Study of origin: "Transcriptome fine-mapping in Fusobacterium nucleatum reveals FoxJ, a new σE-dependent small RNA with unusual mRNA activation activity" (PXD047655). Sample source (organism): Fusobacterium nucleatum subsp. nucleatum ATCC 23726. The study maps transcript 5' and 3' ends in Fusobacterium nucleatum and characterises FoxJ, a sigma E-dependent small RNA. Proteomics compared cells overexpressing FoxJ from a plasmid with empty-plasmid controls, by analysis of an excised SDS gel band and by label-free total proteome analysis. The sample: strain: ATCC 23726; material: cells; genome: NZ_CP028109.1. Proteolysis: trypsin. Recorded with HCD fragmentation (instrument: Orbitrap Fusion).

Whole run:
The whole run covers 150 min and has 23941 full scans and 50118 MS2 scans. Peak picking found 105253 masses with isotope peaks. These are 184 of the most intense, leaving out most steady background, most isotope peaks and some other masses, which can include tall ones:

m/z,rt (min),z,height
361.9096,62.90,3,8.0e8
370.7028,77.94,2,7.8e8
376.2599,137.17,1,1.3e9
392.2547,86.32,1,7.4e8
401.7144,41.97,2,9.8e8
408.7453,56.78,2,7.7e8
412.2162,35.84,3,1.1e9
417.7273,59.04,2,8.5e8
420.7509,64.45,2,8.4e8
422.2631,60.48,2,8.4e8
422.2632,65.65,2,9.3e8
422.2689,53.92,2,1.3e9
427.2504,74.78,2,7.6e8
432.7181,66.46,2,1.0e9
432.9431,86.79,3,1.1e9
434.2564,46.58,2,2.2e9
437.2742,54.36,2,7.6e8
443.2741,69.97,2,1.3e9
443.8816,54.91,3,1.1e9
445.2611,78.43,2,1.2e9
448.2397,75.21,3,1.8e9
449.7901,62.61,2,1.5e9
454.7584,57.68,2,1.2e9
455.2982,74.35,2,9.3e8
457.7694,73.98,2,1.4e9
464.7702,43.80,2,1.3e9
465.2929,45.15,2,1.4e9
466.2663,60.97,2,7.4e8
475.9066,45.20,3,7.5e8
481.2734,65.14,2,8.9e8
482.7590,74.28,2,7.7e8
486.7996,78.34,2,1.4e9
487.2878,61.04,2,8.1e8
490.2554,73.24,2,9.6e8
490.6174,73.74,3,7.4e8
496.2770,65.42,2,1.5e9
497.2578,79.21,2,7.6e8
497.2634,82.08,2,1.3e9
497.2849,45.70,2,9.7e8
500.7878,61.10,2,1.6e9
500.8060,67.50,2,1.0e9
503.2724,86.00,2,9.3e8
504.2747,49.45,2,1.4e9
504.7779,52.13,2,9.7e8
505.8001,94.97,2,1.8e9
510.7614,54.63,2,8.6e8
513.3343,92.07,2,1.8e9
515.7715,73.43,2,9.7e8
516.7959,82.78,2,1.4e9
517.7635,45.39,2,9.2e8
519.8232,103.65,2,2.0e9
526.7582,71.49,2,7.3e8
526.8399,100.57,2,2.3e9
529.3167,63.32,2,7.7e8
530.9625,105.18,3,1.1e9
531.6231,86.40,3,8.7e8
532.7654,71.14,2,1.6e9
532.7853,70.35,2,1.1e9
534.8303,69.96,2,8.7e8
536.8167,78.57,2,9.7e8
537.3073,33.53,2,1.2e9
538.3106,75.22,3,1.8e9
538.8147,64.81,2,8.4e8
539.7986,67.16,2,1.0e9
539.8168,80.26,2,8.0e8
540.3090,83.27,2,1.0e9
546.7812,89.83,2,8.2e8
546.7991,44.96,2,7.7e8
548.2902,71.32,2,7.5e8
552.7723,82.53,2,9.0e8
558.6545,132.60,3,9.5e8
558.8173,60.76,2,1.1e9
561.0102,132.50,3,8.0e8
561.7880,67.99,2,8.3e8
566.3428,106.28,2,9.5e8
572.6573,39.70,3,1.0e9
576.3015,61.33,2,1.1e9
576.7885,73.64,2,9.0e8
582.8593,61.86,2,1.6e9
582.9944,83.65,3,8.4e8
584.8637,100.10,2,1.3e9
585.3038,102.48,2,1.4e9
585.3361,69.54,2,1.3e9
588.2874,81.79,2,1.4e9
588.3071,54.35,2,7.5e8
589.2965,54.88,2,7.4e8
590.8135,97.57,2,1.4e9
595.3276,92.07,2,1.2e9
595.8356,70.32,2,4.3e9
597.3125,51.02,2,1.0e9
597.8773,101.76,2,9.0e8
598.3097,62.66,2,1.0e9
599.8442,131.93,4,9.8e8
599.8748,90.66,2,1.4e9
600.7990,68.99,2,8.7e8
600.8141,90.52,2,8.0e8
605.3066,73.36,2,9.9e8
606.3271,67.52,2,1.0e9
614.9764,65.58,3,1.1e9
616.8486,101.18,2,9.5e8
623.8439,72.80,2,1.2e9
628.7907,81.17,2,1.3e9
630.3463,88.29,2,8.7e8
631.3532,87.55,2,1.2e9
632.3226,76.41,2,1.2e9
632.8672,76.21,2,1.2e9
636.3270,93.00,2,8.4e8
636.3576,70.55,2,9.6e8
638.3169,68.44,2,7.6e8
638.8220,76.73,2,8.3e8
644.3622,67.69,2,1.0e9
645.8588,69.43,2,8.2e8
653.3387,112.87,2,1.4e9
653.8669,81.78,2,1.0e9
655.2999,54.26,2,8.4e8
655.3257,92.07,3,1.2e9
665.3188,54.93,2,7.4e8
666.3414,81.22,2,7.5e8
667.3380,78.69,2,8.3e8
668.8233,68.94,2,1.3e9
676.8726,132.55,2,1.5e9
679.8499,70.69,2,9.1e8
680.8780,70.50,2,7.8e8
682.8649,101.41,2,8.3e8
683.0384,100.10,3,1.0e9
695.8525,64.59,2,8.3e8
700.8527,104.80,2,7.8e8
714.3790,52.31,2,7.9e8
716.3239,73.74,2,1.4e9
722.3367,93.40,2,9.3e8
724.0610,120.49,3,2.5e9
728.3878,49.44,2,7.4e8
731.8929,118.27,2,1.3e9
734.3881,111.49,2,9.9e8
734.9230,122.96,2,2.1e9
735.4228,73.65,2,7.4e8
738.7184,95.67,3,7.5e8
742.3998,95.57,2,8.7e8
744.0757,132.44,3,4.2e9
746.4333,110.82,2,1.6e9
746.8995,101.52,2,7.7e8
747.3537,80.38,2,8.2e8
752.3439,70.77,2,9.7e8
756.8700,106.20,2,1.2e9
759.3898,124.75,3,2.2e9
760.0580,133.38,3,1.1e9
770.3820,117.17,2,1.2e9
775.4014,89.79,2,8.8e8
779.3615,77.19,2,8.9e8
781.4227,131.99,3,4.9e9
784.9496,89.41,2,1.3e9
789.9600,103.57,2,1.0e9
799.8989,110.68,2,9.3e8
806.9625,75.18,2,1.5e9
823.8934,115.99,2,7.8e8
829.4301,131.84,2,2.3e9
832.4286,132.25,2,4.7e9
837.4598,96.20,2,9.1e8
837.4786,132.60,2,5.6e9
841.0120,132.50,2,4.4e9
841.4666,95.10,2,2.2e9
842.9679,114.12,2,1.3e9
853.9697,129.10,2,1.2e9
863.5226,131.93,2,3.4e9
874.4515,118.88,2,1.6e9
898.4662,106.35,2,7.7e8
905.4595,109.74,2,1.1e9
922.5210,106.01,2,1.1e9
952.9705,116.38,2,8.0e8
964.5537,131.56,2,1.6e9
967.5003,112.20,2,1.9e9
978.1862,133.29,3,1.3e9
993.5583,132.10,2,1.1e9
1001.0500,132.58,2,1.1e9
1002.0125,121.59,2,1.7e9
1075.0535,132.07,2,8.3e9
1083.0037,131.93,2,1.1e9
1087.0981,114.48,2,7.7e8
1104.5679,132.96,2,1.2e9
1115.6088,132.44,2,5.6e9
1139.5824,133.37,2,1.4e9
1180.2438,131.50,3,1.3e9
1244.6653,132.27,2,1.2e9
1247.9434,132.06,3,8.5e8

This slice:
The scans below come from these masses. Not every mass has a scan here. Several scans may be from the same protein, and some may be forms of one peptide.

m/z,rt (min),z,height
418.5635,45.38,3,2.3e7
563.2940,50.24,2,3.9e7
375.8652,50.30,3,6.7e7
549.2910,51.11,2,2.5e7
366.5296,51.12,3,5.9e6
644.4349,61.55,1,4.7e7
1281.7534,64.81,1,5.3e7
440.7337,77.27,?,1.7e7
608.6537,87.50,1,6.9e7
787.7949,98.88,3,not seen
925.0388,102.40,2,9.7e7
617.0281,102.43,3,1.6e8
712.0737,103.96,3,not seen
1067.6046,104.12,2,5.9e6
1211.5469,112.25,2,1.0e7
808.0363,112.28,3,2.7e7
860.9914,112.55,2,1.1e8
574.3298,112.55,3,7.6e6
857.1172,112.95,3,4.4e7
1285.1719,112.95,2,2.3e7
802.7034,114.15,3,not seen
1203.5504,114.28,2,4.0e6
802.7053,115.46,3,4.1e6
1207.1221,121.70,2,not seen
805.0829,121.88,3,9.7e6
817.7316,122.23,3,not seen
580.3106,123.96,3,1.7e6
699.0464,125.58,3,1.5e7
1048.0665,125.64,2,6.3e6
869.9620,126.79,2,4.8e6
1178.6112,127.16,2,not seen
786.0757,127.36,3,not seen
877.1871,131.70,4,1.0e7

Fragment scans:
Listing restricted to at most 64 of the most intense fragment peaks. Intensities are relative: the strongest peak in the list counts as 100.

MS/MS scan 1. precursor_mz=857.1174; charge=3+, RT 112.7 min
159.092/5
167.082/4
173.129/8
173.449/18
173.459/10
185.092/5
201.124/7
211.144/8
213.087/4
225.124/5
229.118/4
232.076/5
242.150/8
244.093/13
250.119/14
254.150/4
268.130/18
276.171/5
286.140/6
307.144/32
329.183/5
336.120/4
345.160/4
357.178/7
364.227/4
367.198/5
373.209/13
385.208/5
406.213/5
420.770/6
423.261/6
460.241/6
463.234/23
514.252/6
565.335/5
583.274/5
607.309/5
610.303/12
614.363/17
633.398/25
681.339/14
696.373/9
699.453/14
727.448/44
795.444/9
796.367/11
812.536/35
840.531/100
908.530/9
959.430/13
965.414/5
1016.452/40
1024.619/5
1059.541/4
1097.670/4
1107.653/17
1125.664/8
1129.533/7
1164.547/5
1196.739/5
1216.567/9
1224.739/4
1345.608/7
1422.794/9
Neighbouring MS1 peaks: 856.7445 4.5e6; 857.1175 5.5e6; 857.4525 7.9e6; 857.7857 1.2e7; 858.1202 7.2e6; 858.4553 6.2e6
Peptide: RGLTSVIIPSTVESIGYDAFGVC[Carbamidomethyl]K, firm
Protein: Leucine-rich repeat domain-containing protein (HMPREF0397_0753, D5RC18)
Ion assignments:
b8	840.531
b7	727.448
y9	1016.452
a8	812.536
y2	307.144
y4	463.234
PST-H2O internal	268.130
b6	614.363
b11-H2O	1107.653
a7	699.453
y6	681.339
y8	959.430
y5	610.303
y7	796.367
y11	1216.567
b14-H2O	1422.794
IP internal	211.144
b11	1125.664
TV-CO internal	173.129
y10	1129.533
TV internal	201.124
y12	1345.608
PSTVE internal	514.252
PST internal	286.140
b8++	420.770
y3	406.213
b10	1024.619
PS internal	185.092
a12	1196.739
PSTV internal	385.208
a11	1097.670
b7++	364.227
GYD internal	336.120
VE internal	229.118
b12	1224.739
PS-H2O internal	167.082

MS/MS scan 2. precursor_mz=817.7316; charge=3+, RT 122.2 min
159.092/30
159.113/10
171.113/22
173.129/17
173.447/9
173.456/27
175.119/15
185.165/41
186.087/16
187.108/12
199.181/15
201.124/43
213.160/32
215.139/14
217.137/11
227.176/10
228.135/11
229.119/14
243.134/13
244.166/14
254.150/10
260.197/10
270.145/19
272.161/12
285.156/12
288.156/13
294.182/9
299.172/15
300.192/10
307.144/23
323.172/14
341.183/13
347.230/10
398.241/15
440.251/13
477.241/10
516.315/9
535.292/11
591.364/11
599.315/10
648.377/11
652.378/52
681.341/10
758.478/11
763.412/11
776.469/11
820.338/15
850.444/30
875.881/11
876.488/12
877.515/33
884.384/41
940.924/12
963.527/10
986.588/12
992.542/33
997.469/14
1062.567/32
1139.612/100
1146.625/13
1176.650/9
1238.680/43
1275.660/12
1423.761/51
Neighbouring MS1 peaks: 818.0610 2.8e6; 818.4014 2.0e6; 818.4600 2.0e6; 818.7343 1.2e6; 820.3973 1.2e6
Peptide: GLTSVIIPSTVESIGYDAFGVC[Carbamidomethyl]K plus a calcium ion in place of two protons (+37.947 Da), site not determined, tentative
Protein: Leucine-rich repeat domain-containing protein (HMPREF0397_0753, D5RC18), if the peptide is right
Ion assignments:
y16++	884.384
y2	307.144
b2	171.113
y18++	997.469
a3	244.166
b4-H2O	341.183
b5-H2O	440.251
y17++	940.924
b3	272.161
y6	681.341
b3-H2O	254.150

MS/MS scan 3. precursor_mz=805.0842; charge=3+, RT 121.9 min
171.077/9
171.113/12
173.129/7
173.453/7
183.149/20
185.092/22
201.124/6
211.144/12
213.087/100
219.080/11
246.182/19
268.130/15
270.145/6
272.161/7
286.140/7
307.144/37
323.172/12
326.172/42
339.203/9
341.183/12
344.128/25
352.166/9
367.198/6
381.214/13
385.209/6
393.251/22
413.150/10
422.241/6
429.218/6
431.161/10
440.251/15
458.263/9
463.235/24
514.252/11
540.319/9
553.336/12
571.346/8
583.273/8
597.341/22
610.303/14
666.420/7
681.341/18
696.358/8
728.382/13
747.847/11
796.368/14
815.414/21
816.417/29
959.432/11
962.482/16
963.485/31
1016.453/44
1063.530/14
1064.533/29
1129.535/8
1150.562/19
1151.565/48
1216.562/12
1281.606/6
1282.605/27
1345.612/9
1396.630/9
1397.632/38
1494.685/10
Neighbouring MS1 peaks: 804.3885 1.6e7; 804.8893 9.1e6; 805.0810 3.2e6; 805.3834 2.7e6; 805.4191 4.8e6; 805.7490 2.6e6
Compared with scan 1, the neutral mass is about 156.10 Da lighter. The peaks in common include scan 1's y5, y6, y7, y8, y9, y10, y11 and y12. Moved by the same mass: scan 1's b6 to 458.263 (b5 here), b7 to 571.346 (b6 here).
Peptide: GLTSVIIPSTVESIGYDAFGVC[Carbamidomethyl]K, firm
Protein: Leucine-rich repeat domain-containing protein (HMPREF0397_0753, D5RC18)
Ion assignments:
y9	1016.453
y2	307.144
y4	463.235
y6	681.341
b5-H2O	440.251
PST-H2O internal	268.130
y5	610.303
y7	796.368
y11	1216.562
b6-H2O	553.336
b4-H2O	341.183
b2	171.113
y8	959.432
PSTVE internal	514.252
y12	1345.612
b5	458.263
b6	571.346
y10	1129.535
PST internal	286.140
b7-H2O	666.420
b3	272.161
PSTV internal	385.209
Apparently also in the isolation window: LPDMSTFSMGFFVK/2 at m/z 803.89, with b2 211.144, y2 246.182, b3 326.172, y3 393.251, y4 540.319, y5 597.341, y6 728.382, y7 815.414, y8 962.482, y9 1063.530, y10 1150.562, y11 1281.606, y12 1396.630

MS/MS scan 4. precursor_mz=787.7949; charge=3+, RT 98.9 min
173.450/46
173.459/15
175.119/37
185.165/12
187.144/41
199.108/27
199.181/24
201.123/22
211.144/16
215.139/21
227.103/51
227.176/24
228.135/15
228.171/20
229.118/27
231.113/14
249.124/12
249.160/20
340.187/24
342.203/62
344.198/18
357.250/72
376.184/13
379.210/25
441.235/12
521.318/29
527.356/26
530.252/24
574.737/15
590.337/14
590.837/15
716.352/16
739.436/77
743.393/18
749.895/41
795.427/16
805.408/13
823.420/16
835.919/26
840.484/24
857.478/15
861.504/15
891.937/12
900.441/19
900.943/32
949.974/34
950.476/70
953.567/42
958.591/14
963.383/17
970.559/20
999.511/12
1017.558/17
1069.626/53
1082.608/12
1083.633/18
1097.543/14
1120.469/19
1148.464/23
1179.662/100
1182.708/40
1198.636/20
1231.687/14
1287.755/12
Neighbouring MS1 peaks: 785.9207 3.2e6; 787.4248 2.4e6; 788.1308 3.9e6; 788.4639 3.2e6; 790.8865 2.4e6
Peptide: VKVEGKTDLVIPELTPDGLPLK, firm
Protein: Leucine-rich repeat domain-containing protein (HMPREF0397_0753, D5RC18)
Ion assignments:
y11	1179.662
y7	739.436
y3	357.250
b10	1069.626
y9	953.567
b11	1182.708
y5	527.356
IPE internal	340.187
y8	840.484
b9	970.559
b2	228.171
b2-NH3	211.144
y11++ isotope	590.837
b8	857.478
y11++	590.337
y10	1082.608
PELT internal	441.235

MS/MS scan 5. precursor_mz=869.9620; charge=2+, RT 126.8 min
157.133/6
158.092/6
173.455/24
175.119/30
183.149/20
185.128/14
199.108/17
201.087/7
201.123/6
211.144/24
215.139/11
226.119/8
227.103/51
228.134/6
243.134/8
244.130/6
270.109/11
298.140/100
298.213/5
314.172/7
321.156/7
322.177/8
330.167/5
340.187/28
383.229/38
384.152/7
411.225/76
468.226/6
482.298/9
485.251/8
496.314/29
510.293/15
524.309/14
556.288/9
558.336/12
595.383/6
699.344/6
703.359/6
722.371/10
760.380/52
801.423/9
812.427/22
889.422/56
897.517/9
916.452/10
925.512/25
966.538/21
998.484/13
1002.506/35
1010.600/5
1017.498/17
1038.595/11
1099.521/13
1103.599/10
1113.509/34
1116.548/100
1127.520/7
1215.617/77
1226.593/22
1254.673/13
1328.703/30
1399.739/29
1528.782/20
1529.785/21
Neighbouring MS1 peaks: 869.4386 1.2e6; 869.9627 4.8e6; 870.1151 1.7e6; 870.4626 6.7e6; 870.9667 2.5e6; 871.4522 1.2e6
Peptide: LPEALVNIEGFAFYR, firm
Protein: Leucine-rich repeat domain-containing protein (HMPREF0397_0753, D5RC18)
Ion assignments:
PEA internal	298.140
y9	1116.548
y10	1215.617
b4	411.225
y7	889.422
y6	760.380
PE internal	227.103
a4	383.229
y8	1002.506
y11	1328.703
y1	175.119
a5	496.314
y12	1399.739
b3	340.187
b2	211.144
y13 isotope	1529.785
y13	1528.782
a2	183.149
PE-CO internal	199.108
PEALV internal	510.293
b5	524.309
AL internal	185.128
b12	1254.673
y9-NH3	1099.521
IE-CO internal	215.139
y4	556.288
y3	485.251
b3-H2O	322.177
IE internal	243.134
y2-NH3	321.156
EA internal	201.087
EAL internal	314.172
AL-CO internal	157.133
y5	703.359
y3-NH3	468.226
NI internal	228.134
y1-NH3	158.092

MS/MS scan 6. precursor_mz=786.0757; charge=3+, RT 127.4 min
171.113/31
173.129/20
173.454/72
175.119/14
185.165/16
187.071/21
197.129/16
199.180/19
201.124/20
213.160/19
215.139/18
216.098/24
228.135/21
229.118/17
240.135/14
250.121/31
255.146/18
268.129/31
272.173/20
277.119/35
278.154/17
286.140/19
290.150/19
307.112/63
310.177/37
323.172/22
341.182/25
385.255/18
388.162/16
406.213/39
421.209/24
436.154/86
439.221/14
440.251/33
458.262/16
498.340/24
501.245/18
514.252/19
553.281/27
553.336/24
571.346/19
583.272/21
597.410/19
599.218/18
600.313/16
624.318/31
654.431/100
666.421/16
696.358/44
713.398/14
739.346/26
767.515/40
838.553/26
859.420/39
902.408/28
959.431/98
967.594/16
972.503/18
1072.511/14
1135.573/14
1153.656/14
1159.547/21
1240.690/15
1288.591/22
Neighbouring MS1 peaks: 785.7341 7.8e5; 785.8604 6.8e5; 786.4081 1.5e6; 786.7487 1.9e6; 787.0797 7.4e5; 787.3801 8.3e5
Relative to scan 3, the neutral mass is about 57.03 Da lighter. Shared peaks include scan 3's b2, b5 and b6. Shifted by that mass: scan 3's y2 to 250.121, y4 to 406.213, y5 to 553.281, y6 to 624.318, y7 to 739.346.
Peptide: GLTSVIIPSTVESIGYDAFGVCK, firm
Protein: Leucine-rich repeat domain-containing protein (HMPREF0397_0753, D5RC18)
Ion assignments:
y9	959.431
y4	406.213
b5-H2O	440.251
y2	250.121
PST-H2O internal	268.129
y6	624.318
b2	171.113
y8	902.408
y5	553.281
y7	739.346
b4-H2O	341.182
b6-H2O	553.336
SIGY internal	421.209
y12	1288.591
y11	1159.547
b6	571.346
PSTVE internal	514.252
PST internal	286.140
b5	458.262
b7-H2O	666.421
y10	1072.511

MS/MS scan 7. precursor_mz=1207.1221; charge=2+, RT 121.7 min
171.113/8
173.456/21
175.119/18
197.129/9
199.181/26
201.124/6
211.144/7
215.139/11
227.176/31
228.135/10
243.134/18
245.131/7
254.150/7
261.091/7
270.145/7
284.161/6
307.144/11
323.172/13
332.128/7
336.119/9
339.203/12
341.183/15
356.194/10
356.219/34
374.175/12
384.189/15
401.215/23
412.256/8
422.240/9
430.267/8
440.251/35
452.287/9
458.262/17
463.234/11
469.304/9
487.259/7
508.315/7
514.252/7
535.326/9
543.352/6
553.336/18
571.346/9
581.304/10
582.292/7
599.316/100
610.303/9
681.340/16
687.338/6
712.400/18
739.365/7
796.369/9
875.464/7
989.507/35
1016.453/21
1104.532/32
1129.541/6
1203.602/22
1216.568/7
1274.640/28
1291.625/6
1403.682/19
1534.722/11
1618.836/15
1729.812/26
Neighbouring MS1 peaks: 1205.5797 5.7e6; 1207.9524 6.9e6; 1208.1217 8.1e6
Same neutral mass as scan 3, at another charge and at about the same time. Recurring here: that scan's y2, y4, y5, y6, y7, y9, y10 and y11.
Peptide: GLTSVIIPSTVESIGYDAFGVC[Carbamidomethyl]K, firm
Protein: Leucine-rich repeat domain-containing protein (HMPREF0397_0753, D5RC18)
Ion assignments:
b5-H2O	440.251
y16	1729.812
y9	1016.453
b6-H2O	553.336
b5	458.262
y6	681.340
b4-H2O	341.183
y4	463.234
y2	307.144
GYD internal	336.119
b6	571.346
y7	796.369
y5	610.303
b2	171.113
a5	430.267
y11	1216.568
b3-H2O	254.150
PSTVE internal	514.252
y10	1129.541
a6	543.352

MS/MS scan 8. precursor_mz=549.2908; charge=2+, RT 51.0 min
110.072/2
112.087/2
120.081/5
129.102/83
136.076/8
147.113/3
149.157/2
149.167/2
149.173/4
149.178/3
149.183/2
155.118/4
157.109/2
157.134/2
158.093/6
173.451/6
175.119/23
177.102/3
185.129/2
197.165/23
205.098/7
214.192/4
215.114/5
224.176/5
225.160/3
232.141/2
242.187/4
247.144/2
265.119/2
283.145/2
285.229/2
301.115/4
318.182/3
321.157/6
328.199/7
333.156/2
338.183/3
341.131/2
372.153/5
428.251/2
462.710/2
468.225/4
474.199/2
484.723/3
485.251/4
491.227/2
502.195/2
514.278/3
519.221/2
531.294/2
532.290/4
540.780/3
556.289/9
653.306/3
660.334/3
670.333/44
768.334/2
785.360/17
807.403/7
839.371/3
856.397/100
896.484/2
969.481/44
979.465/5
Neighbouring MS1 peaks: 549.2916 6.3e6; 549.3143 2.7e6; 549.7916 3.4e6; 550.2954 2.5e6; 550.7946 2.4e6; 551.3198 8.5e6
Peptide: KIADNAFYR, firm
Protein: Leucine-rich repeat domain-containing protein (HMPREF0397_0753, D5RC18)
Ion assignments:
y7	856.397
y8	969.481
y5	670.333
y1	175.119
y6	785.360
y4	556.289
Y immonium	136.076
y2-NH3	321.157
y1-NH3	158.093
ADNA internal	372.153
b2-H2O	224.176
F immonium	120.081
y3	485.251
y3-NH3	468.225
b2	242.187
a2	214.192
ADN internal	301.115
y2	338.183
y7-NH3	839.371
y5-NH3	653.306
b2-NH3	225.160
p-NH3++	540.780
y6-NH3	768.334
a3	285.229
R-NH3 immonium	112.087
NAF internal	333.156
IA-CO internal	157.134
b4	428.251
IA internal	185.129
y1-H2O	157.109

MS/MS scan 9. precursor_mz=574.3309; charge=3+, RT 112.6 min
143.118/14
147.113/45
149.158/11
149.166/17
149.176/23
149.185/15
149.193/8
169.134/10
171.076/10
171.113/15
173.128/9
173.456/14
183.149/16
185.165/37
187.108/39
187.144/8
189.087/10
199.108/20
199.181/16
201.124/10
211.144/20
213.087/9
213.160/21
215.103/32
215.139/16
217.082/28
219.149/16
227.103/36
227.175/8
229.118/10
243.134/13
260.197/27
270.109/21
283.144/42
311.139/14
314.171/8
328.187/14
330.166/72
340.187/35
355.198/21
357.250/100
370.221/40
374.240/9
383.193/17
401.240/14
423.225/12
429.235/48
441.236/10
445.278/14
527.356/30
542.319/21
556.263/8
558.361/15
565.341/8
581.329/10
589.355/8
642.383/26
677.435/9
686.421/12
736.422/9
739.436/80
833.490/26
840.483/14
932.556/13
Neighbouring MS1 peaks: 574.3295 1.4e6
Relative to scan 4, the neutral mass is about 640.39 Da lighter. Shared peaks include that scan's y3, y5, y7 and y8. Shifted by that mass: that scan's b8 to 217.082 (b2 here), b9 to 330.166 (b3 here), b10 to 429.235 (b4 here), b11 to 542.319 (b5 here).
Peptide: TDLVIPELTPDGLPLK, firm
Protein: Leucine-rich repeat domain-containing protein (HMPREF0397_0753, D5RC18)
Ion assignments:
y3	357.250
y7	739.436
b3	330.166
b4	429.235
y1	147.113
y7++	370.221
LV-CO internal	185.165
PE internal	227.103
IPE internal	340.187
y5	527.356
b2	217.082
y2	260.197
y6	642.383
LV internal	213.160
b5	542.319
PDG internal	270.109
IP internal	211.144
TP internal	199.108
PDGL internal	383.193
IP-CO internal	183.149
LT internal	215.139
GL internal	171.113
a4	401.240
y8	840.483
DLV internal	328.187
GL-CO internal	143.118
EL internal	243.134
DL internal	229.118
y11-H2O++	581.329
DL-CO internal	201.124
PELT internal	441.236
a2	189.087
PD internal	213.087
LT-CO internal	187.144

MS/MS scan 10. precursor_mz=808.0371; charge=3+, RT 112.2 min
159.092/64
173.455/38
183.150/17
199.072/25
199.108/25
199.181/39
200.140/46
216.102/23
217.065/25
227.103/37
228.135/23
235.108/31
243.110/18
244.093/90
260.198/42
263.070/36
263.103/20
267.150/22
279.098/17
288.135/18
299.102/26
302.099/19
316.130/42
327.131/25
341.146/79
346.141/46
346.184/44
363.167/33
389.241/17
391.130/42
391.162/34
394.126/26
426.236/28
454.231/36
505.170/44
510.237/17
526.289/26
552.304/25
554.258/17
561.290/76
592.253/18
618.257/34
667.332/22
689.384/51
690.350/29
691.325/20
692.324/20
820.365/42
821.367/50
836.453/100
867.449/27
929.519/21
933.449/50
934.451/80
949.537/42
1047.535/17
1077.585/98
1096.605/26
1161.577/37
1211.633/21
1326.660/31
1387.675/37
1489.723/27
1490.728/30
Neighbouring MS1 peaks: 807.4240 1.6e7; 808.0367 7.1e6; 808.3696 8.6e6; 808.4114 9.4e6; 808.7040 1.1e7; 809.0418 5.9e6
Peptide: M[Oxidation]DQNIWEYDDFIFKGDELK, firm
Protein: Leucine-rich repeat domain-containing protein (HMPREF0397_0753, D5RC18)
Ion assignments:
y7	836.453
y5	561.290
W immonium	159.092
y6	689.384
b4	505.170
b3	391.130
y2	260.198
y8	949.537
b2	263.070
b5	618.257
y11	1326.660
y12 isotope	1490.728
y12	1489.723
y9	1096.605
YDD internal	394.126
b3-CH4SO	327.131
b2-CH4SO	199.072
y10	1211.633
GDE internal	302.099
y3	389.241
b5-CH4SO	554.258
Apparently also in the isolation window: GADFFPLTVDYIEK/2 at m/z 807.91, with b3 244.093, b4 391.162, y4 552.304, y5 667.332, y7 867.449, y9 1077.585

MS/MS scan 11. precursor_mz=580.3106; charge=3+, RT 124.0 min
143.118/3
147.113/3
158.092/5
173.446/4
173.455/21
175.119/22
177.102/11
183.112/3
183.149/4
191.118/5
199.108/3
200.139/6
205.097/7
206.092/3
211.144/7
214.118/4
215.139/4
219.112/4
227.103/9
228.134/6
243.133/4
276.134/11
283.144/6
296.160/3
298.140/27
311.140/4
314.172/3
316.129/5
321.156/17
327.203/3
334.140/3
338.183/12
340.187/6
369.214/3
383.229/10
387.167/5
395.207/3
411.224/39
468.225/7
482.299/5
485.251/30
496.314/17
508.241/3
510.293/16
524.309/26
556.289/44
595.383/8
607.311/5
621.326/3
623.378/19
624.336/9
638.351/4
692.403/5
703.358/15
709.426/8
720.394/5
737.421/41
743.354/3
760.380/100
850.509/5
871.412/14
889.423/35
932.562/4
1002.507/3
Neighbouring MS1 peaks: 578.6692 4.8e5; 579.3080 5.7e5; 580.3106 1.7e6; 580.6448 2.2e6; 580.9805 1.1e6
Same neutral mass as scan 5, in a different charge state, but 3 min earlier. The peaks in common include scan 5's b5, y1, y3, y4, y5, y6, y7 and y8.
Peptide: LPEALVNIEGFAFYR, firm
Protein: Leucine-rich repeat domain-containing protein (HMPREF0397_0753, D5RC18)
Ion assignments:
y6	760.380
y4	556.289
b7	737.421
b4	411.224
y7	889.423
y3	485.251
PEA internal	298.140
b5	524.309
y1	175.119
b6	623.378
a5	496.314
y2-NH3	321.156
PEALV internal	510.293
y5	703.358
y7-H2O	871.412
y2	338.183
GF-CO internal	177.102
GFA internal	276.134
a4	383.229
PEALVN internal	624.336
PE internal	227.103
a6	595.383
a7	709.426
GF internal	205.097
y3-NH3	468.225
b2	211.144
FY-CO internal	283.144
b3	340.187
NI internal	228.134
NI-CO internal	200.139
b7-NH3	720.394
EGF-H2O internal	316.129
FA-CO internal	191.118
y1-NH3	158.092
b8	850.509
IE internal	243.133
VN internal	214.118
FA internal	219.112
a2	183.149
IE-CO internal	215.139
FY internal	311.140
y6-NH3	743.354
LVN internal	327.203
PE-CO internal	199.108
EAL-H2O internal	296.160
EGF internal	334.140
y8	1002.507
EAL internal	314.172

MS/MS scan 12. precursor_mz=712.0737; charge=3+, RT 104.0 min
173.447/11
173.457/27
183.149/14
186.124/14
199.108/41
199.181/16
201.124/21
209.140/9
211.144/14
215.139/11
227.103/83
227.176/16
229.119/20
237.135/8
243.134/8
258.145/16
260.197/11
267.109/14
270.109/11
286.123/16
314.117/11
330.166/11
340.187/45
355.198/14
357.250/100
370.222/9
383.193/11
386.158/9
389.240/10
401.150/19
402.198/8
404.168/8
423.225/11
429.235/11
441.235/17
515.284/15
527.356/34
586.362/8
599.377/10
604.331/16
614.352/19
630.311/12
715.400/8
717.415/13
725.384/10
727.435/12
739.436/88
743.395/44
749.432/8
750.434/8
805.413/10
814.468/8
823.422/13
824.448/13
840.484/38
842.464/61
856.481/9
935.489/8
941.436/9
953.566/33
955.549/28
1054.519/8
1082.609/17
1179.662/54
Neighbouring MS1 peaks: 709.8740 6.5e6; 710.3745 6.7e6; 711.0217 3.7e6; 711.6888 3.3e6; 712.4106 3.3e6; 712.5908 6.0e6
Relative to scan 4, the neutral mass is about 227.16 Da lighter. Recurring here: scan 4's y3, y5, y7, y8, y9, y10 and y11. Shifted by that mass: that scan's b8 to 630.311 (b6 here), b9 to 743.395 (b7 here), b10 to 842.464 (b8 here), b11 to 955.549 (b9 here).
Peptide: VEGKTDLVIPELTPDGLPLK, firm
Protein: Leucine-rich repeat domain-containing protein (HMPREF0397_0753, D5RC18)
Ion assignments:
y3	357.250
y7	739.436
PE internal	227.103
b8	842.464
y11	1179.662
IPE internal	340.187
b7	743.395
b4-NH3++	199.108
y8	840.484
y5	527.356
y9	953.566
b9	955.549
a2	201.124
b2	229.119
PELT internal	441.235
y10	1082.609
b5++	258.145
b5	515.284
GK internal	186.124
IP-CO internal	183.149
IP internal	211.144
b8-H2O	824.448
b6	630.311
TDLV internal	429.235
PDGL internal	383.193
LT internal	215.139
y2	260.197
TDL internal	330.166
PDG internal	270.109
b7-H2O	725.384
y7++	370.222
GKTD internal	402.198
a8	814.468
a7	715.400
EL internal	243.134

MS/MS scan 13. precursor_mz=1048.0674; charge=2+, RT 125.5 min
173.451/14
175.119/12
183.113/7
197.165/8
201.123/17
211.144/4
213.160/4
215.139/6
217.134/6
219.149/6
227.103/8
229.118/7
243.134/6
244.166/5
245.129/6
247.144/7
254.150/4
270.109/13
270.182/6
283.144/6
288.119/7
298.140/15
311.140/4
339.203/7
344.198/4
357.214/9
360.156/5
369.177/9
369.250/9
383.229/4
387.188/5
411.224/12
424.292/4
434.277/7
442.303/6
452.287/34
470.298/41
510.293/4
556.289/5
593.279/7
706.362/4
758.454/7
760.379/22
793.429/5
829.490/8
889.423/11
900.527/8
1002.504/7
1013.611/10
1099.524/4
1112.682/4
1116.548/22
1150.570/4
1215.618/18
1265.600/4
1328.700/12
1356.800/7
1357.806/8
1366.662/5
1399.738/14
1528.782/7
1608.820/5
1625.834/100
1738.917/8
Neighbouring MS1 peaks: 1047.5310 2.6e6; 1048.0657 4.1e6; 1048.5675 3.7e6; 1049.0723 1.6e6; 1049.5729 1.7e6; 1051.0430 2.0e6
Against scan 11, the neutral mass is about 356.21 Da heavier. Recurring here: scan 11's y1, y4, y6, y7 and y8.
Peptide: EVKLPEALVNIEGFAFYR, firm
Protein: Leucine-rich repeat domain-containing protein (HMPREF0397_0753, D5RC18)
Ion assignments:
y14	1625.834
b4	470.298
b4-H2O	452.287
y9	1116.548
y6	760.379
y10	1215.618
a2	201.123
PEA internal	298.140
y12	1399.738
LPEA internal	411.224
y11	1328.700
y1	175.119
y7	889.423
b3	357.214
y15	1738.917
PE internal	227.103
y8	1002.504
b3-H2O	339.203
b2	229.118
y13	1528.782
IE internal	243.134
a4	442.303
FY-CO internal	283.144
IE-CO internal	215.139
y14-NH3	1608.820
y4	556.289
PEALV internal	510.293
LV internal	213.160
FY internal	311.140
LP internal	211.144
y9-NH3	1099.524
Apparently also in the isolation window: IGSYSMIGGASAVSQDVC[Carbamidomethyl]PFVLAAGNTVVLR/3 at m/z 1047.20, with y7 758.454, y8 829.490, y9 900.527, y10 1013.611, y11 1112.682, y13 1356.800

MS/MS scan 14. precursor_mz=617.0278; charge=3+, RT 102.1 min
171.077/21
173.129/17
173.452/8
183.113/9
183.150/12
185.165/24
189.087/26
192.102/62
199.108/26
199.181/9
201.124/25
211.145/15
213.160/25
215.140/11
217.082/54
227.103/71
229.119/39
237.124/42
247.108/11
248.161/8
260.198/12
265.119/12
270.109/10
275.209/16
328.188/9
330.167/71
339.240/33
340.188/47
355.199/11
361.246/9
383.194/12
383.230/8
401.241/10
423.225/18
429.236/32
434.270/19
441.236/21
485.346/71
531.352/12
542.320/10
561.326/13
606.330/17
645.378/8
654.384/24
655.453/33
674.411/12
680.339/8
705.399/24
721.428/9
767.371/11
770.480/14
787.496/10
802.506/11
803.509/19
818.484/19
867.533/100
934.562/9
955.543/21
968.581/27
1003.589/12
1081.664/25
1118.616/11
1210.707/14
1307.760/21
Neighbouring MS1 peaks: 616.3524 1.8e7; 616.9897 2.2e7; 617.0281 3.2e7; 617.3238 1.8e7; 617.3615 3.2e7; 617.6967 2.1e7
Against scan 9, this peptide measures about 128.09 Da heavier. The peaks in common include scan 9's b2, b3, b4 and b5. Shifted by that mass: scan 9's y1 to 275.209 (y2 here), y3 to 485.346 (y4 here), y5 to 655.453 (y6 here), y6 to 770.480 (y7 here), y7 to 867.533 (y8 here).
Peptide: TDLVIPELTPDGLPLKK, firm
Protein: Leucine-rich repeat domain-containing protein (HMPREF0397_0753, D5RC18)
Ion assignments:
y8	867.533
b3	330.167
y4	485.346
b2	217.082
IPE internal	340.188
y6	655.453
PLK internal	339.240
b4	429.236
y9	968.581
a2	189.087
y10	1081.664
y12++	654.384
y12	1307.760
PELT internal	441.236
y8++	434.270
y2	275.209
y11	1210.707
y7	770.480
PDGL internal	383.194
PDG internal	270.109
b5	542.320
a4	401.241
DLV internal	328.188
y12-H2O++	645.378
Apparently also in the isolation window: YTSLDSNLHIVSQMLK/3 at m/z 616.99, with y2 260.198, b2 265.119, y5 606.330, y6 705.399, y7 818.484, y8 955.543

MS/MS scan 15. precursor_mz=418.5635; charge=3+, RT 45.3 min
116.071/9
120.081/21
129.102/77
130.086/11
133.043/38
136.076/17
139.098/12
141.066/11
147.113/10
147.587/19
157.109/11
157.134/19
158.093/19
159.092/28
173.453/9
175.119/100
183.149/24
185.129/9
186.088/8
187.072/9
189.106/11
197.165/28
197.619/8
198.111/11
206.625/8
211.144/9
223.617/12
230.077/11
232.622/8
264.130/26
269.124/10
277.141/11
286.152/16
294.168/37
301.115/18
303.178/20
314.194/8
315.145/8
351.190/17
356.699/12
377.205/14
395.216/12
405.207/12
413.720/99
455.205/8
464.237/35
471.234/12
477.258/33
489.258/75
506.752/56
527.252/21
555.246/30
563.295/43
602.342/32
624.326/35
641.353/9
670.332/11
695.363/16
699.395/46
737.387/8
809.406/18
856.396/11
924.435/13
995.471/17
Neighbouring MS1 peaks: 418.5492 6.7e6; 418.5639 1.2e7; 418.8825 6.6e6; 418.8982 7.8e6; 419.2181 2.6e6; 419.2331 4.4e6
Peptide: KIADNAFYRR, firm
Protein: Leucine-rich repeat domain-containing protein (HMPREF0397_0753, D5RC18)
Ion assignments:
y1	175.119
y6++	413.720
y8++	506.752
y9++	563.295
y4-NH3	624.326
y3-NH3	477.258
F immonium	120.081
y1-NH3	158.093
ADN internal	301.115
y6-NH3	809.406
y8-NH3	995.471
Y immonium	136.076
y5-NH3	695.363
y7-NH3	924.435
y7++	471.234
y5++	356.699
y6-NH3++	405.207
y1-H2O	157.109
y4	641.353
y2-NH3	314.194
Apparently also in the isolation window: RHTC[Carbamidomethyl]PLWQR/3 at m/z 418.55, with b2 294.168, y2 303.178, b3 395.216, y3 489.258, b4 555.246, y4 602.342, y5 699.395

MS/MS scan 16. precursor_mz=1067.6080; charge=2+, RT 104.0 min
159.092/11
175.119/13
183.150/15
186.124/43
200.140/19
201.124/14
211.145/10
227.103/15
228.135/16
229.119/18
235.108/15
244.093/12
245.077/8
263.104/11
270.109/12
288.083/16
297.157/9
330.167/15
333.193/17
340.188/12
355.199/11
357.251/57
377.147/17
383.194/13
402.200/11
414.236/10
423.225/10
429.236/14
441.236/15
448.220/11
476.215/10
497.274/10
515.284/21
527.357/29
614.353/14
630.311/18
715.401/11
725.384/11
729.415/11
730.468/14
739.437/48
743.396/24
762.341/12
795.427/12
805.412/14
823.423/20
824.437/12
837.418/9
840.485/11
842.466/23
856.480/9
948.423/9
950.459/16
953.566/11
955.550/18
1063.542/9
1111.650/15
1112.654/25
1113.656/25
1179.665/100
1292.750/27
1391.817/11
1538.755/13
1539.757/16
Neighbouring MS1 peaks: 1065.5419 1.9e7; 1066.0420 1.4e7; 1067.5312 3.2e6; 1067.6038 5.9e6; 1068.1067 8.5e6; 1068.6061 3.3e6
The same neutral mass as scan 12, in a different charge state and at about the same time. Recurring here: that scan's b8, b9, y3, y5, y7, y8, y9 and y11.
Peptide: VEGKTDLVIPELTPDGLPLK, firm
Protein: Leucine-rich repeat domain-containing protein (HMPREF0397_0753, D5RC18)
Ion assignments:
y11	1179.665
y3	357.251
y7	739.437
GK internal	186.124
y5	527.357
y12	1292.750
b7	743.396
b8	842.466
b5	515.284
b6	630.311
b9	955.550
b2	229.119
IP-CO internal	183.150
TDL internal	330.167
PELT internal	441.236
PE internal	227.103
TDLV internal	429.236
a2	201.124
PDGL internal	383.194
b15-H2O++	795.427
IPE internal	340.188
PDG internal	270.109
b7-H2O	725.384
y13	1391.817
GKTD internal	402.200
y9	953.566
y8	840.485
a7	715.401
b5-H2O	497.274
IP internal	211.145
b4	414.236

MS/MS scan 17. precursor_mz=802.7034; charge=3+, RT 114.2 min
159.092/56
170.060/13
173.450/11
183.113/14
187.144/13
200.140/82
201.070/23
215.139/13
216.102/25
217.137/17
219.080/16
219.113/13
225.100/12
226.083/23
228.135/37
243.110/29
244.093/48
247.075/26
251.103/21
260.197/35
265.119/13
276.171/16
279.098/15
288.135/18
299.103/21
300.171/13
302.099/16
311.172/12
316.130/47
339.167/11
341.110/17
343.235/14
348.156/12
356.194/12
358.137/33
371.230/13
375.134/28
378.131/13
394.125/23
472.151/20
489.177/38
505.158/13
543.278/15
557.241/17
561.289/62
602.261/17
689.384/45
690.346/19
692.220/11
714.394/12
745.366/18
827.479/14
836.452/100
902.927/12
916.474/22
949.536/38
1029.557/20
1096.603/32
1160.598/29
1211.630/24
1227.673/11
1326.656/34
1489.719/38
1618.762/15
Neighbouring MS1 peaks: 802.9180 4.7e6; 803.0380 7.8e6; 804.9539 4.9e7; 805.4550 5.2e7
Against scan 10, this peptide measures about 16.00 Da lighter. Shared peaks include scan 10's y5, y6, y7, y8, y9, y10, y11 and y12. Moved by the same mass: scan 10's b2 to 247.075, b3 to 375.134, b4 to 489.177, b5 to 602.261.
Peptide: MDQNIWEYDDFIFKGDELK, firm
Protein: Leucine-rich repeat domain-containing protein (HMPREF0397_0753, D5RC18)
Ion assignments:
y7	836.452
NI-CO internal	200.140
y5	561.289
W immonium	159.092
DQ internal	244.093
WE internal	316.130
y6	689.384
y8	949.536
y12	1489.719
b4	489.177
NI internal	228.135
y2	260.197
y11	1326.656
DQN internal	358.137
y9	1096.603
QN internal	243.110
b3	375.134
b2	247.075
y10	1211.630
YDD internal	394.125
YD-CO internal	251.103
b4-NH3	472.151
WE-CO internal	288.135
y12++	745.366
b5	602.261
a2	219.080
FK internal	276.171
GDE internal	302.099
y5-H2O	543.278
y13	1618.762
YD internal	279.098
y3-H2O	371.230
DDF internal	378.131
IW internal	300.171
QNI internal	356.194
y14++	902.927

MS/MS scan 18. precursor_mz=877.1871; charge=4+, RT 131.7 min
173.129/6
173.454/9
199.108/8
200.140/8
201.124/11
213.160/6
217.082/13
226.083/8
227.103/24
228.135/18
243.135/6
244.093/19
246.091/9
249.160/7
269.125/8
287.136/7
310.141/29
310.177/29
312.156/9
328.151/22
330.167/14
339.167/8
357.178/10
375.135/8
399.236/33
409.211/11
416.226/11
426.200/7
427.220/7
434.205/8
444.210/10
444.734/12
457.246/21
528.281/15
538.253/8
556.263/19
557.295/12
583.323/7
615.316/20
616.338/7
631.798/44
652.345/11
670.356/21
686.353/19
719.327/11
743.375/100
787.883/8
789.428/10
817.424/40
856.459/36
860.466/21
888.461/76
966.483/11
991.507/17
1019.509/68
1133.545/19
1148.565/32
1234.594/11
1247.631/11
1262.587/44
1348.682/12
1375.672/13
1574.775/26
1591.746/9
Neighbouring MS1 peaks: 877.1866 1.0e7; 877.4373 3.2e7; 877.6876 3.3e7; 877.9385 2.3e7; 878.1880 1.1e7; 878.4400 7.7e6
Peptide: RLEPSSFAMNELSELNLPETVEYIGASAFYK, firm
Protein: Leucine-rich repeat domain-containing protein (HMPREF0397_0753, D5RC18)
Ion assignments:
y7	743.375
b8	888.461
b9	1019.509
b11	1262.587
b11++	631.798
b7	817.424
y8	856.459
b3	399.236
y10	1148.565
y2	310.177
PET-H2O internal	310.141
y14	1574.775
EP internal	227.103
PET internal	328.151
a8	860.466
b6	670.356
y3	457.246
y5	615.316
b10	1133.545
y6	686.353
NE internal	244.093
PETVE internal	556.263
LN internal	228.135
a9	991.507
y4	528.281
ELS internal	330.167
b12	1375.672
SE internal	217.082
b8++	444.734
y12	1348.682
PETVEY internal	719.327
b6-H2O	652.345
LS internal	201.124
a11	1234.594
b7++	409.211
b17++	966.483
y11	1247.631
NELS internal	444.210
NEL internal	357.178
a7	789.428
b14	1591.746
ELS-H2O internal	312.156
MN internal	246.091
EP-CO internal	199.108
NE-H2O internal	226.083
NEL-H2O internal	339.167
LN-CO internal	200.140
MNE internal	375.135
LEPS internal	427.220
GASA internal	287.136
b5	583.323
LE internal	243.135
LS-CO internal	173.129

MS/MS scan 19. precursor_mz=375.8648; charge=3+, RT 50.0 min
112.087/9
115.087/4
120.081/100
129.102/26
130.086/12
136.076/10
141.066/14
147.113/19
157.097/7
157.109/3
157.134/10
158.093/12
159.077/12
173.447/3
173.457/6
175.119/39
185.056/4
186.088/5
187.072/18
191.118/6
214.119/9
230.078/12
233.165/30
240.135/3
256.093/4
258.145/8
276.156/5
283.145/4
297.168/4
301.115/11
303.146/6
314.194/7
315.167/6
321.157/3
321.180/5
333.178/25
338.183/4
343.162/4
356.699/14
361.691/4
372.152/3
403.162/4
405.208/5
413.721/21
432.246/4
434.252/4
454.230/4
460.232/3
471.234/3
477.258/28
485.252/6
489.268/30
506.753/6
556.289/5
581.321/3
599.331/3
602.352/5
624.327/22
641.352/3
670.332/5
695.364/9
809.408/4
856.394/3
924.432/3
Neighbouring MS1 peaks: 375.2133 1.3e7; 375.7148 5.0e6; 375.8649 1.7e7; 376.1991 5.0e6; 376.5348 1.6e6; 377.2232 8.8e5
Relative to scan 15, this peptide measures about 128.10 Da lighter. Recurring here: that scan's y1, y4, y5++, y6++, y7++ and y8++.
Peptide: IADNAFYRR, firm
Protein: Leucine-rich repeat domain-containing protein (HMPREF0397_0753, D5RC18)
Ion assignments:
F immonium	120.081
y1	175.119
y3-NH3	477.258
y4-NH3	624.327
y6++	413.721
AD internal	187.072
y5++	356.699
AD-CO internal	159.077
DN internal	230.078
y1-NH3	158.093
ADN internal	301.115
Y immonium	136.076
a2	157.134
R-NH3 immonium	112.087
y5-NH3	695.364
y2-NH3	314.194
y8++	506.753
y6-NH3++	405.208
y4++	321.180
NA internal	186.088
y6-NH3	809.408
y7++	471.234
ADNA internal	372.152
y1-H2O	157.109
y4	641.352
y7-NH3	924.432

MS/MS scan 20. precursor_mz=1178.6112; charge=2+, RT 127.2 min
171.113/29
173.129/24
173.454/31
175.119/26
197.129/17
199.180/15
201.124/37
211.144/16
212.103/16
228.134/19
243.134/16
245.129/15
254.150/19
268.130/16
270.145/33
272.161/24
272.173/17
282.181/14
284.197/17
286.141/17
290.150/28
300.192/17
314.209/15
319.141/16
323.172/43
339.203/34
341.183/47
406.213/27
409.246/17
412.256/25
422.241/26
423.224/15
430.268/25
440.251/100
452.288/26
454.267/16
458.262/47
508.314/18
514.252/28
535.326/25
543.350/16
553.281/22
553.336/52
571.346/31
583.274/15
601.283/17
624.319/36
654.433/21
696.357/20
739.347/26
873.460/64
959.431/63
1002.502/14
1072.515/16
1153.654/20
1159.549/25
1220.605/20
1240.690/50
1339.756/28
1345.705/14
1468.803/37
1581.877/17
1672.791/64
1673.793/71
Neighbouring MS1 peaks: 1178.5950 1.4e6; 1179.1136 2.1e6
Same neutral mass as scan 6, at another charge and at about the same time. The peaks in common include scan 6's b6, y4, y5, y6, y7, y9, y10 and y11.
Peptide: GLTSVIIPSTVESIGYDAFGVCK, firm
Protein: Leucine-rich repeat domain-containing protein (HMPREF0397_0753, D5RC18)
Ion assignments:
b5-H2O	440.251
y16 isotope	1673.793
y16	1672.791
y9	959.431
b6-H2O	553.336
b5	458.262
b4-H2O	341.183
y6	624.319
b6	571.346
b2	171.113
PSTVE internal	514.252
y4	406.213
y7	739.347
y11	1159.549
a5	430.268
b3	272.161
y5	553.281
b3-H2O	254.150
PST internal	286.141
PSTVES internal	601.283
SVI internal	300.192
a6	543.350
PST-H2O internal	268.130
y10	1072.515
SVI-H2O internal	282.181

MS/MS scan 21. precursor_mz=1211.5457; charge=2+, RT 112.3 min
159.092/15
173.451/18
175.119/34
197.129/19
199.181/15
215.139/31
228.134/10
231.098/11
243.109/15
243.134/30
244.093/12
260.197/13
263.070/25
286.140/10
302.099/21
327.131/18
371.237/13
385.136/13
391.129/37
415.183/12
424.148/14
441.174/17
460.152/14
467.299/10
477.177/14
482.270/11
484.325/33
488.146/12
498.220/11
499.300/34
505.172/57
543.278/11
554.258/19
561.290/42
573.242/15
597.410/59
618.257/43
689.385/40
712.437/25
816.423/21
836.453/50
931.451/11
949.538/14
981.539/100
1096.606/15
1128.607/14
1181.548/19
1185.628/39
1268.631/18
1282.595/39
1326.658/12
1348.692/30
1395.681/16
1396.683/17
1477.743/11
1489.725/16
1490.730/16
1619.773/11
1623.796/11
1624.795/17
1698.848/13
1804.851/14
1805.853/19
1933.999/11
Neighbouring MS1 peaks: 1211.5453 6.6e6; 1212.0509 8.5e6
The same neutral mass as scan 10, at another charge and at about the same time. Recurring here: scan 10's y2, y5, y6, y7, y8, y9, y11 and y12.
Peptide: M[Oxidation]DQNIWEYDDFIFKGDELK, firm
Protein: Leucine-rich repeat domain-containing protein (HMPREF0397_0753, D5RC18)
Ion assignments:
b4	505.172
y7	836.453
b5	618.257
y5	561.290
y6	689.385
b3	391.129
b2	263.070
GDE internal	302.099
y14 isotope	1805.853
b5-CH4SO	554.258
b3-CH4SO	327.131
b4-CH4SO	441.174
y12 isotope	1490.730
y12	1489.725
W immonium	159.092
y9	1096.606
y8	949.538
a4	477.177
y14	1804.851
y2	260.197
GDEL internal	415.183
y11	1326.658
b4-NH3	488.146
y5-H2O	543.278

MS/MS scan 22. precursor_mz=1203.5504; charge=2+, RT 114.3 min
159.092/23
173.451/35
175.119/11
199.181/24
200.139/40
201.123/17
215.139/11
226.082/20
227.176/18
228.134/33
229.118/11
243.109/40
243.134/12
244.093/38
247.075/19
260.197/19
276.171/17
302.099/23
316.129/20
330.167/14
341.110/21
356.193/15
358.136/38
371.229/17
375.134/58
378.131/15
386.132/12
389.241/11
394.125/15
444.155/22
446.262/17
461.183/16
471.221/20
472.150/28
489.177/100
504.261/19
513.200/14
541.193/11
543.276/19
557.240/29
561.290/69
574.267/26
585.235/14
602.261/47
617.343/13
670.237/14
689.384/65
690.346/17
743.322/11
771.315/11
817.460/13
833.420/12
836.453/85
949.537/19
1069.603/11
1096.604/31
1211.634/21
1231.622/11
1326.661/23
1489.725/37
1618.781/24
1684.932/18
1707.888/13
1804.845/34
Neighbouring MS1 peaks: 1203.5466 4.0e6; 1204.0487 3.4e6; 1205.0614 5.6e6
The same neutral mass as scan 17, at another charge and at about the same time. Recurring here: that scan's y6, y7, y8, y9, y10, y11, y12 and y13.
Peptide: MDQNIWEYDDFIFKGDELK, firm
Protein: Leucine-rich repeat domain-containing protein (HMPREF0397_0753, D5RC18)
Ion assignments:
b4	489.177
y7	836.453
y5	561.290
y6	689.384
b3	375.134
b5	602.261
NI-CO internal	200.139
QN internal	243.109
DQN internal	358.136
DQ internal	244.093
y12	1489.725
y14	1804.845
NI internal	228.134
y9	1096.604
b4-NH3	472.150
a5	574.267
y13	1618.781
GDE internal	302.099
y11	1326.661
W immonium	159.092
y10	1211.634
WE internal	316.129
DQNI internal	471.221
b2	247.075
y8	949.537
y2	260.197
y5-H2O	543.276
FK internal	276.171
y3-H2O	371.229
a4	461.183
DDF internal	378.131
QNI internal	356.193
YDD internal	394.125
b5-NH3	585.235
EL internal	243.134
b6-NH3	771.315
YDDF internal	541.193
EL-CO internal	215.139
y3	389.241

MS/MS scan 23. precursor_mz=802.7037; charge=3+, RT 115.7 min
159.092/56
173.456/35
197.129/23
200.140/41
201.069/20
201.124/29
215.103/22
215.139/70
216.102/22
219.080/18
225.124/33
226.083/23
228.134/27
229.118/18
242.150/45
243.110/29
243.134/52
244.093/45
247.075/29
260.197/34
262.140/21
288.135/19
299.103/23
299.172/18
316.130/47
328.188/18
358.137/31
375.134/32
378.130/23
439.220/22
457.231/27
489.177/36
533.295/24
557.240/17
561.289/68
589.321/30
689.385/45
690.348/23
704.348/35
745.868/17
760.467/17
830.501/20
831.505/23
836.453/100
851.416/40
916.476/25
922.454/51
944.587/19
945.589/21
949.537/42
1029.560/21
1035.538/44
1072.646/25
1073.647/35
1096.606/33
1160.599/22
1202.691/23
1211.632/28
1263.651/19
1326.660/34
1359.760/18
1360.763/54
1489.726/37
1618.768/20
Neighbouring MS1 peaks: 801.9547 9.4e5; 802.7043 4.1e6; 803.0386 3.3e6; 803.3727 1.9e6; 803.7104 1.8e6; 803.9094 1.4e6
The same precursor as scan 17, but 2 min later. The peaks in common include that scan's y6, y7, y8, y9, y10, y11, y12 and y13.
Peptide: MDQNIWEYDDFIFKGDELK, firm
Protein: Leucine-rich repeat domain-containing protein (HMPREF0397_0753, D5RC18)
Ion assignments:
y7	836.453
y5	561.289
W immonium	159.092
y6	689.385
y8	949.537
y12	1489.726
b4	489.177
y2	260.197
y11	1326.660
y9	1096.606
b3	375.134
DQN internal	358.137
b2	247.075
y10	1211.632
DDF internal	378.130
y13	1618.768
a2	219.080

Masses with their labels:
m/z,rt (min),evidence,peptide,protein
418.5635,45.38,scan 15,KIADNAFYRR,Leucine-rich repeat domain-containing protein (D5RC18)
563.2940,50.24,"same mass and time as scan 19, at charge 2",IADNAFYRR,Leucine-rich repeat domain-containing protein (D5RC18)
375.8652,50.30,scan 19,IADNAFYRR,Leucine-rich repeat domain-containing protein (D5RC18)
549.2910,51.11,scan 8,KIADNAFYR,Leucine-rich repeat domain-containing protein (D5RC18)
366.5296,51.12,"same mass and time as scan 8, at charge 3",KIADNAFYR,Leucine-rich repeat domain-containing protein (D5RC18)
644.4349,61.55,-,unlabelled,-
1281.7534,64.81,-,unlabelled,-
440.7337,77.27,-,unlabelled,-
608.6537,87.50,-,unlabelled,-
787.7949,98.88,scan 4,VKVEGKTDLVIPELTPDGLPLK,Leucine-rich repeat domain-containing protein (D5RC18)
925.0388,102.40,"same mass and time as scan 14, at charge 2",TDLVIPELTPDGLPLKK,Leucine-rich repeat domain-containing protein (D5RC18)
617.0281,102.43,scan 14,TDLVIPELTPDGLPLKK,Leucine-rich repeat domain-containing protein (D5RC18)
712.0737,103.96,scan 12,VEGKTDLVIPELTPDGLPLK,Leucine-rich repeat domain-containing protein (D5RC18)
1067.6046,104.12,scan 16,VEGKTDLVIPELTPDGLPLK,Leucine-rich repeat domain-containing protein (D5RC18)
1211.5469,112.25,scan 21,M[Oxidation]DQNIWEYDDFIFKGDELK,Leucine-rich repeat domain-containing protein (D5RC18)
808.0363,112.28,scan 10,M[Oxidation]DQNIWEYDDFIFKGDELK,Leucine-rich repeat domain-containing protein (D5RC18)
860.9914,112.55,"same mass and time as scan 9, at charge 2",TDLVIPELTPDGLPLK,Leucine-rich repeat domain-containing protein (D5RC18)
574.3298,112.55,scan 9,TDLVIPELTPDGLPLK,Leucine-rich repeat domain-containing protein (D5RC18)
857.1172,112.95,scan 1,RGLTSVIIPSTVESIGYDAFGVC[Carbamidomethyl]K,Leucine-rich repeat domain-containing protein (D5RC18)
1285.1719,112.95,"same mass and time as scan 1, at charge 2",RGLTSVIIPSTVESIGYDAFGVC[Carbamidomethyl]K,Leucine-rich repeat domain-containing protein (D5RC18)
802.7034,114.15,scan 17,MDQNIWEYDDFIFKGDELK,Leucine-rich repeat domain-containing protein (D5RC18)
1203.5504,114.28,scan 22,MDQNIWEYDDFIFKGDELK,Leucine-rich repeat domain-containing protein (D5RC18)
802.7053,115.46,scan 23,MDQNIWEYDDFIFKGDELK,Leucine-rich repeat domain-containing protein (D5RC18)
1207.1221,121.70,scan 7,GLTSVIIPSTVESIGYDAFGVC[Carbamidomethyl]K,Leucine-rich repeat domain-containing protein (D5RC18)
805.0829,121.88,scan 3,GLTSVIIPSTVESIGYDAFGVC[Carbamidomethyl]K,Leucine-rich repeat domain-containing protein (D5RC18)
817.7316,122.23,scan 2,GLTSVIIPSTVESIGYDAFGVC[Carbamidomethyl]K with a calcium ion in place of two protons (+37.947 Da) (unlocalised) (only a guess),"Leucine-rich repeat domain-containing protein (D5RC18), if the peptide is right"
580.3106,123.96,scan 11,LPEALVNIEGFAFYR,Leucine-rich repeat domain-containing protein (D5RC18)
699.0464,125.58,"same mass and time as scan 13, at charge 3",EVKLPEALVNIEGFAFYR,Leucine-rich repeat domain-containing protein (D5RC18)
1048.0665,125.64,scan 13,EVKLPEALVNIEGFAFYR,Leucine-rich repeat domain-containing protein (D5RC18)
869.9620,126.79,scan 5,LPEALVNIEGFAFYR,Leucine-rich repeat domain-containing protein (D5RC18)
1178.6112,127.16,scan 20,GLTSVIIPSTVESIGYDAFGVCK,Leucine-rich repeat domain-containing protein (D5RC18)
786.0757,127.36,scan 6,GLTSVIIPSTVESIGYDAFGVCK,Leucine-rich repeat domain-containing protein (D5RC18)
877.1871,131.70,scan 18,RLEPSSFAMNELSELNLPETVEYIGASAFYK,Leucine-rich repeat domain-containing protein (D5RC18)

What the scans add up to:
- Scans 1, 3, 4, 5, 6, 7, 8, 9, 10, 11, 12, 13, 14, 15, 16, 17, 18, 19, 20, 21, 22 and 23: 13 peptides of Leucine-rich repeat domain-containing protein (HMPREF0397_0753, D5RC18). These scans cover residues 1-19, 29-83, 86-103 and 117-147 of its 197 residues. Scan 2 may belong here too.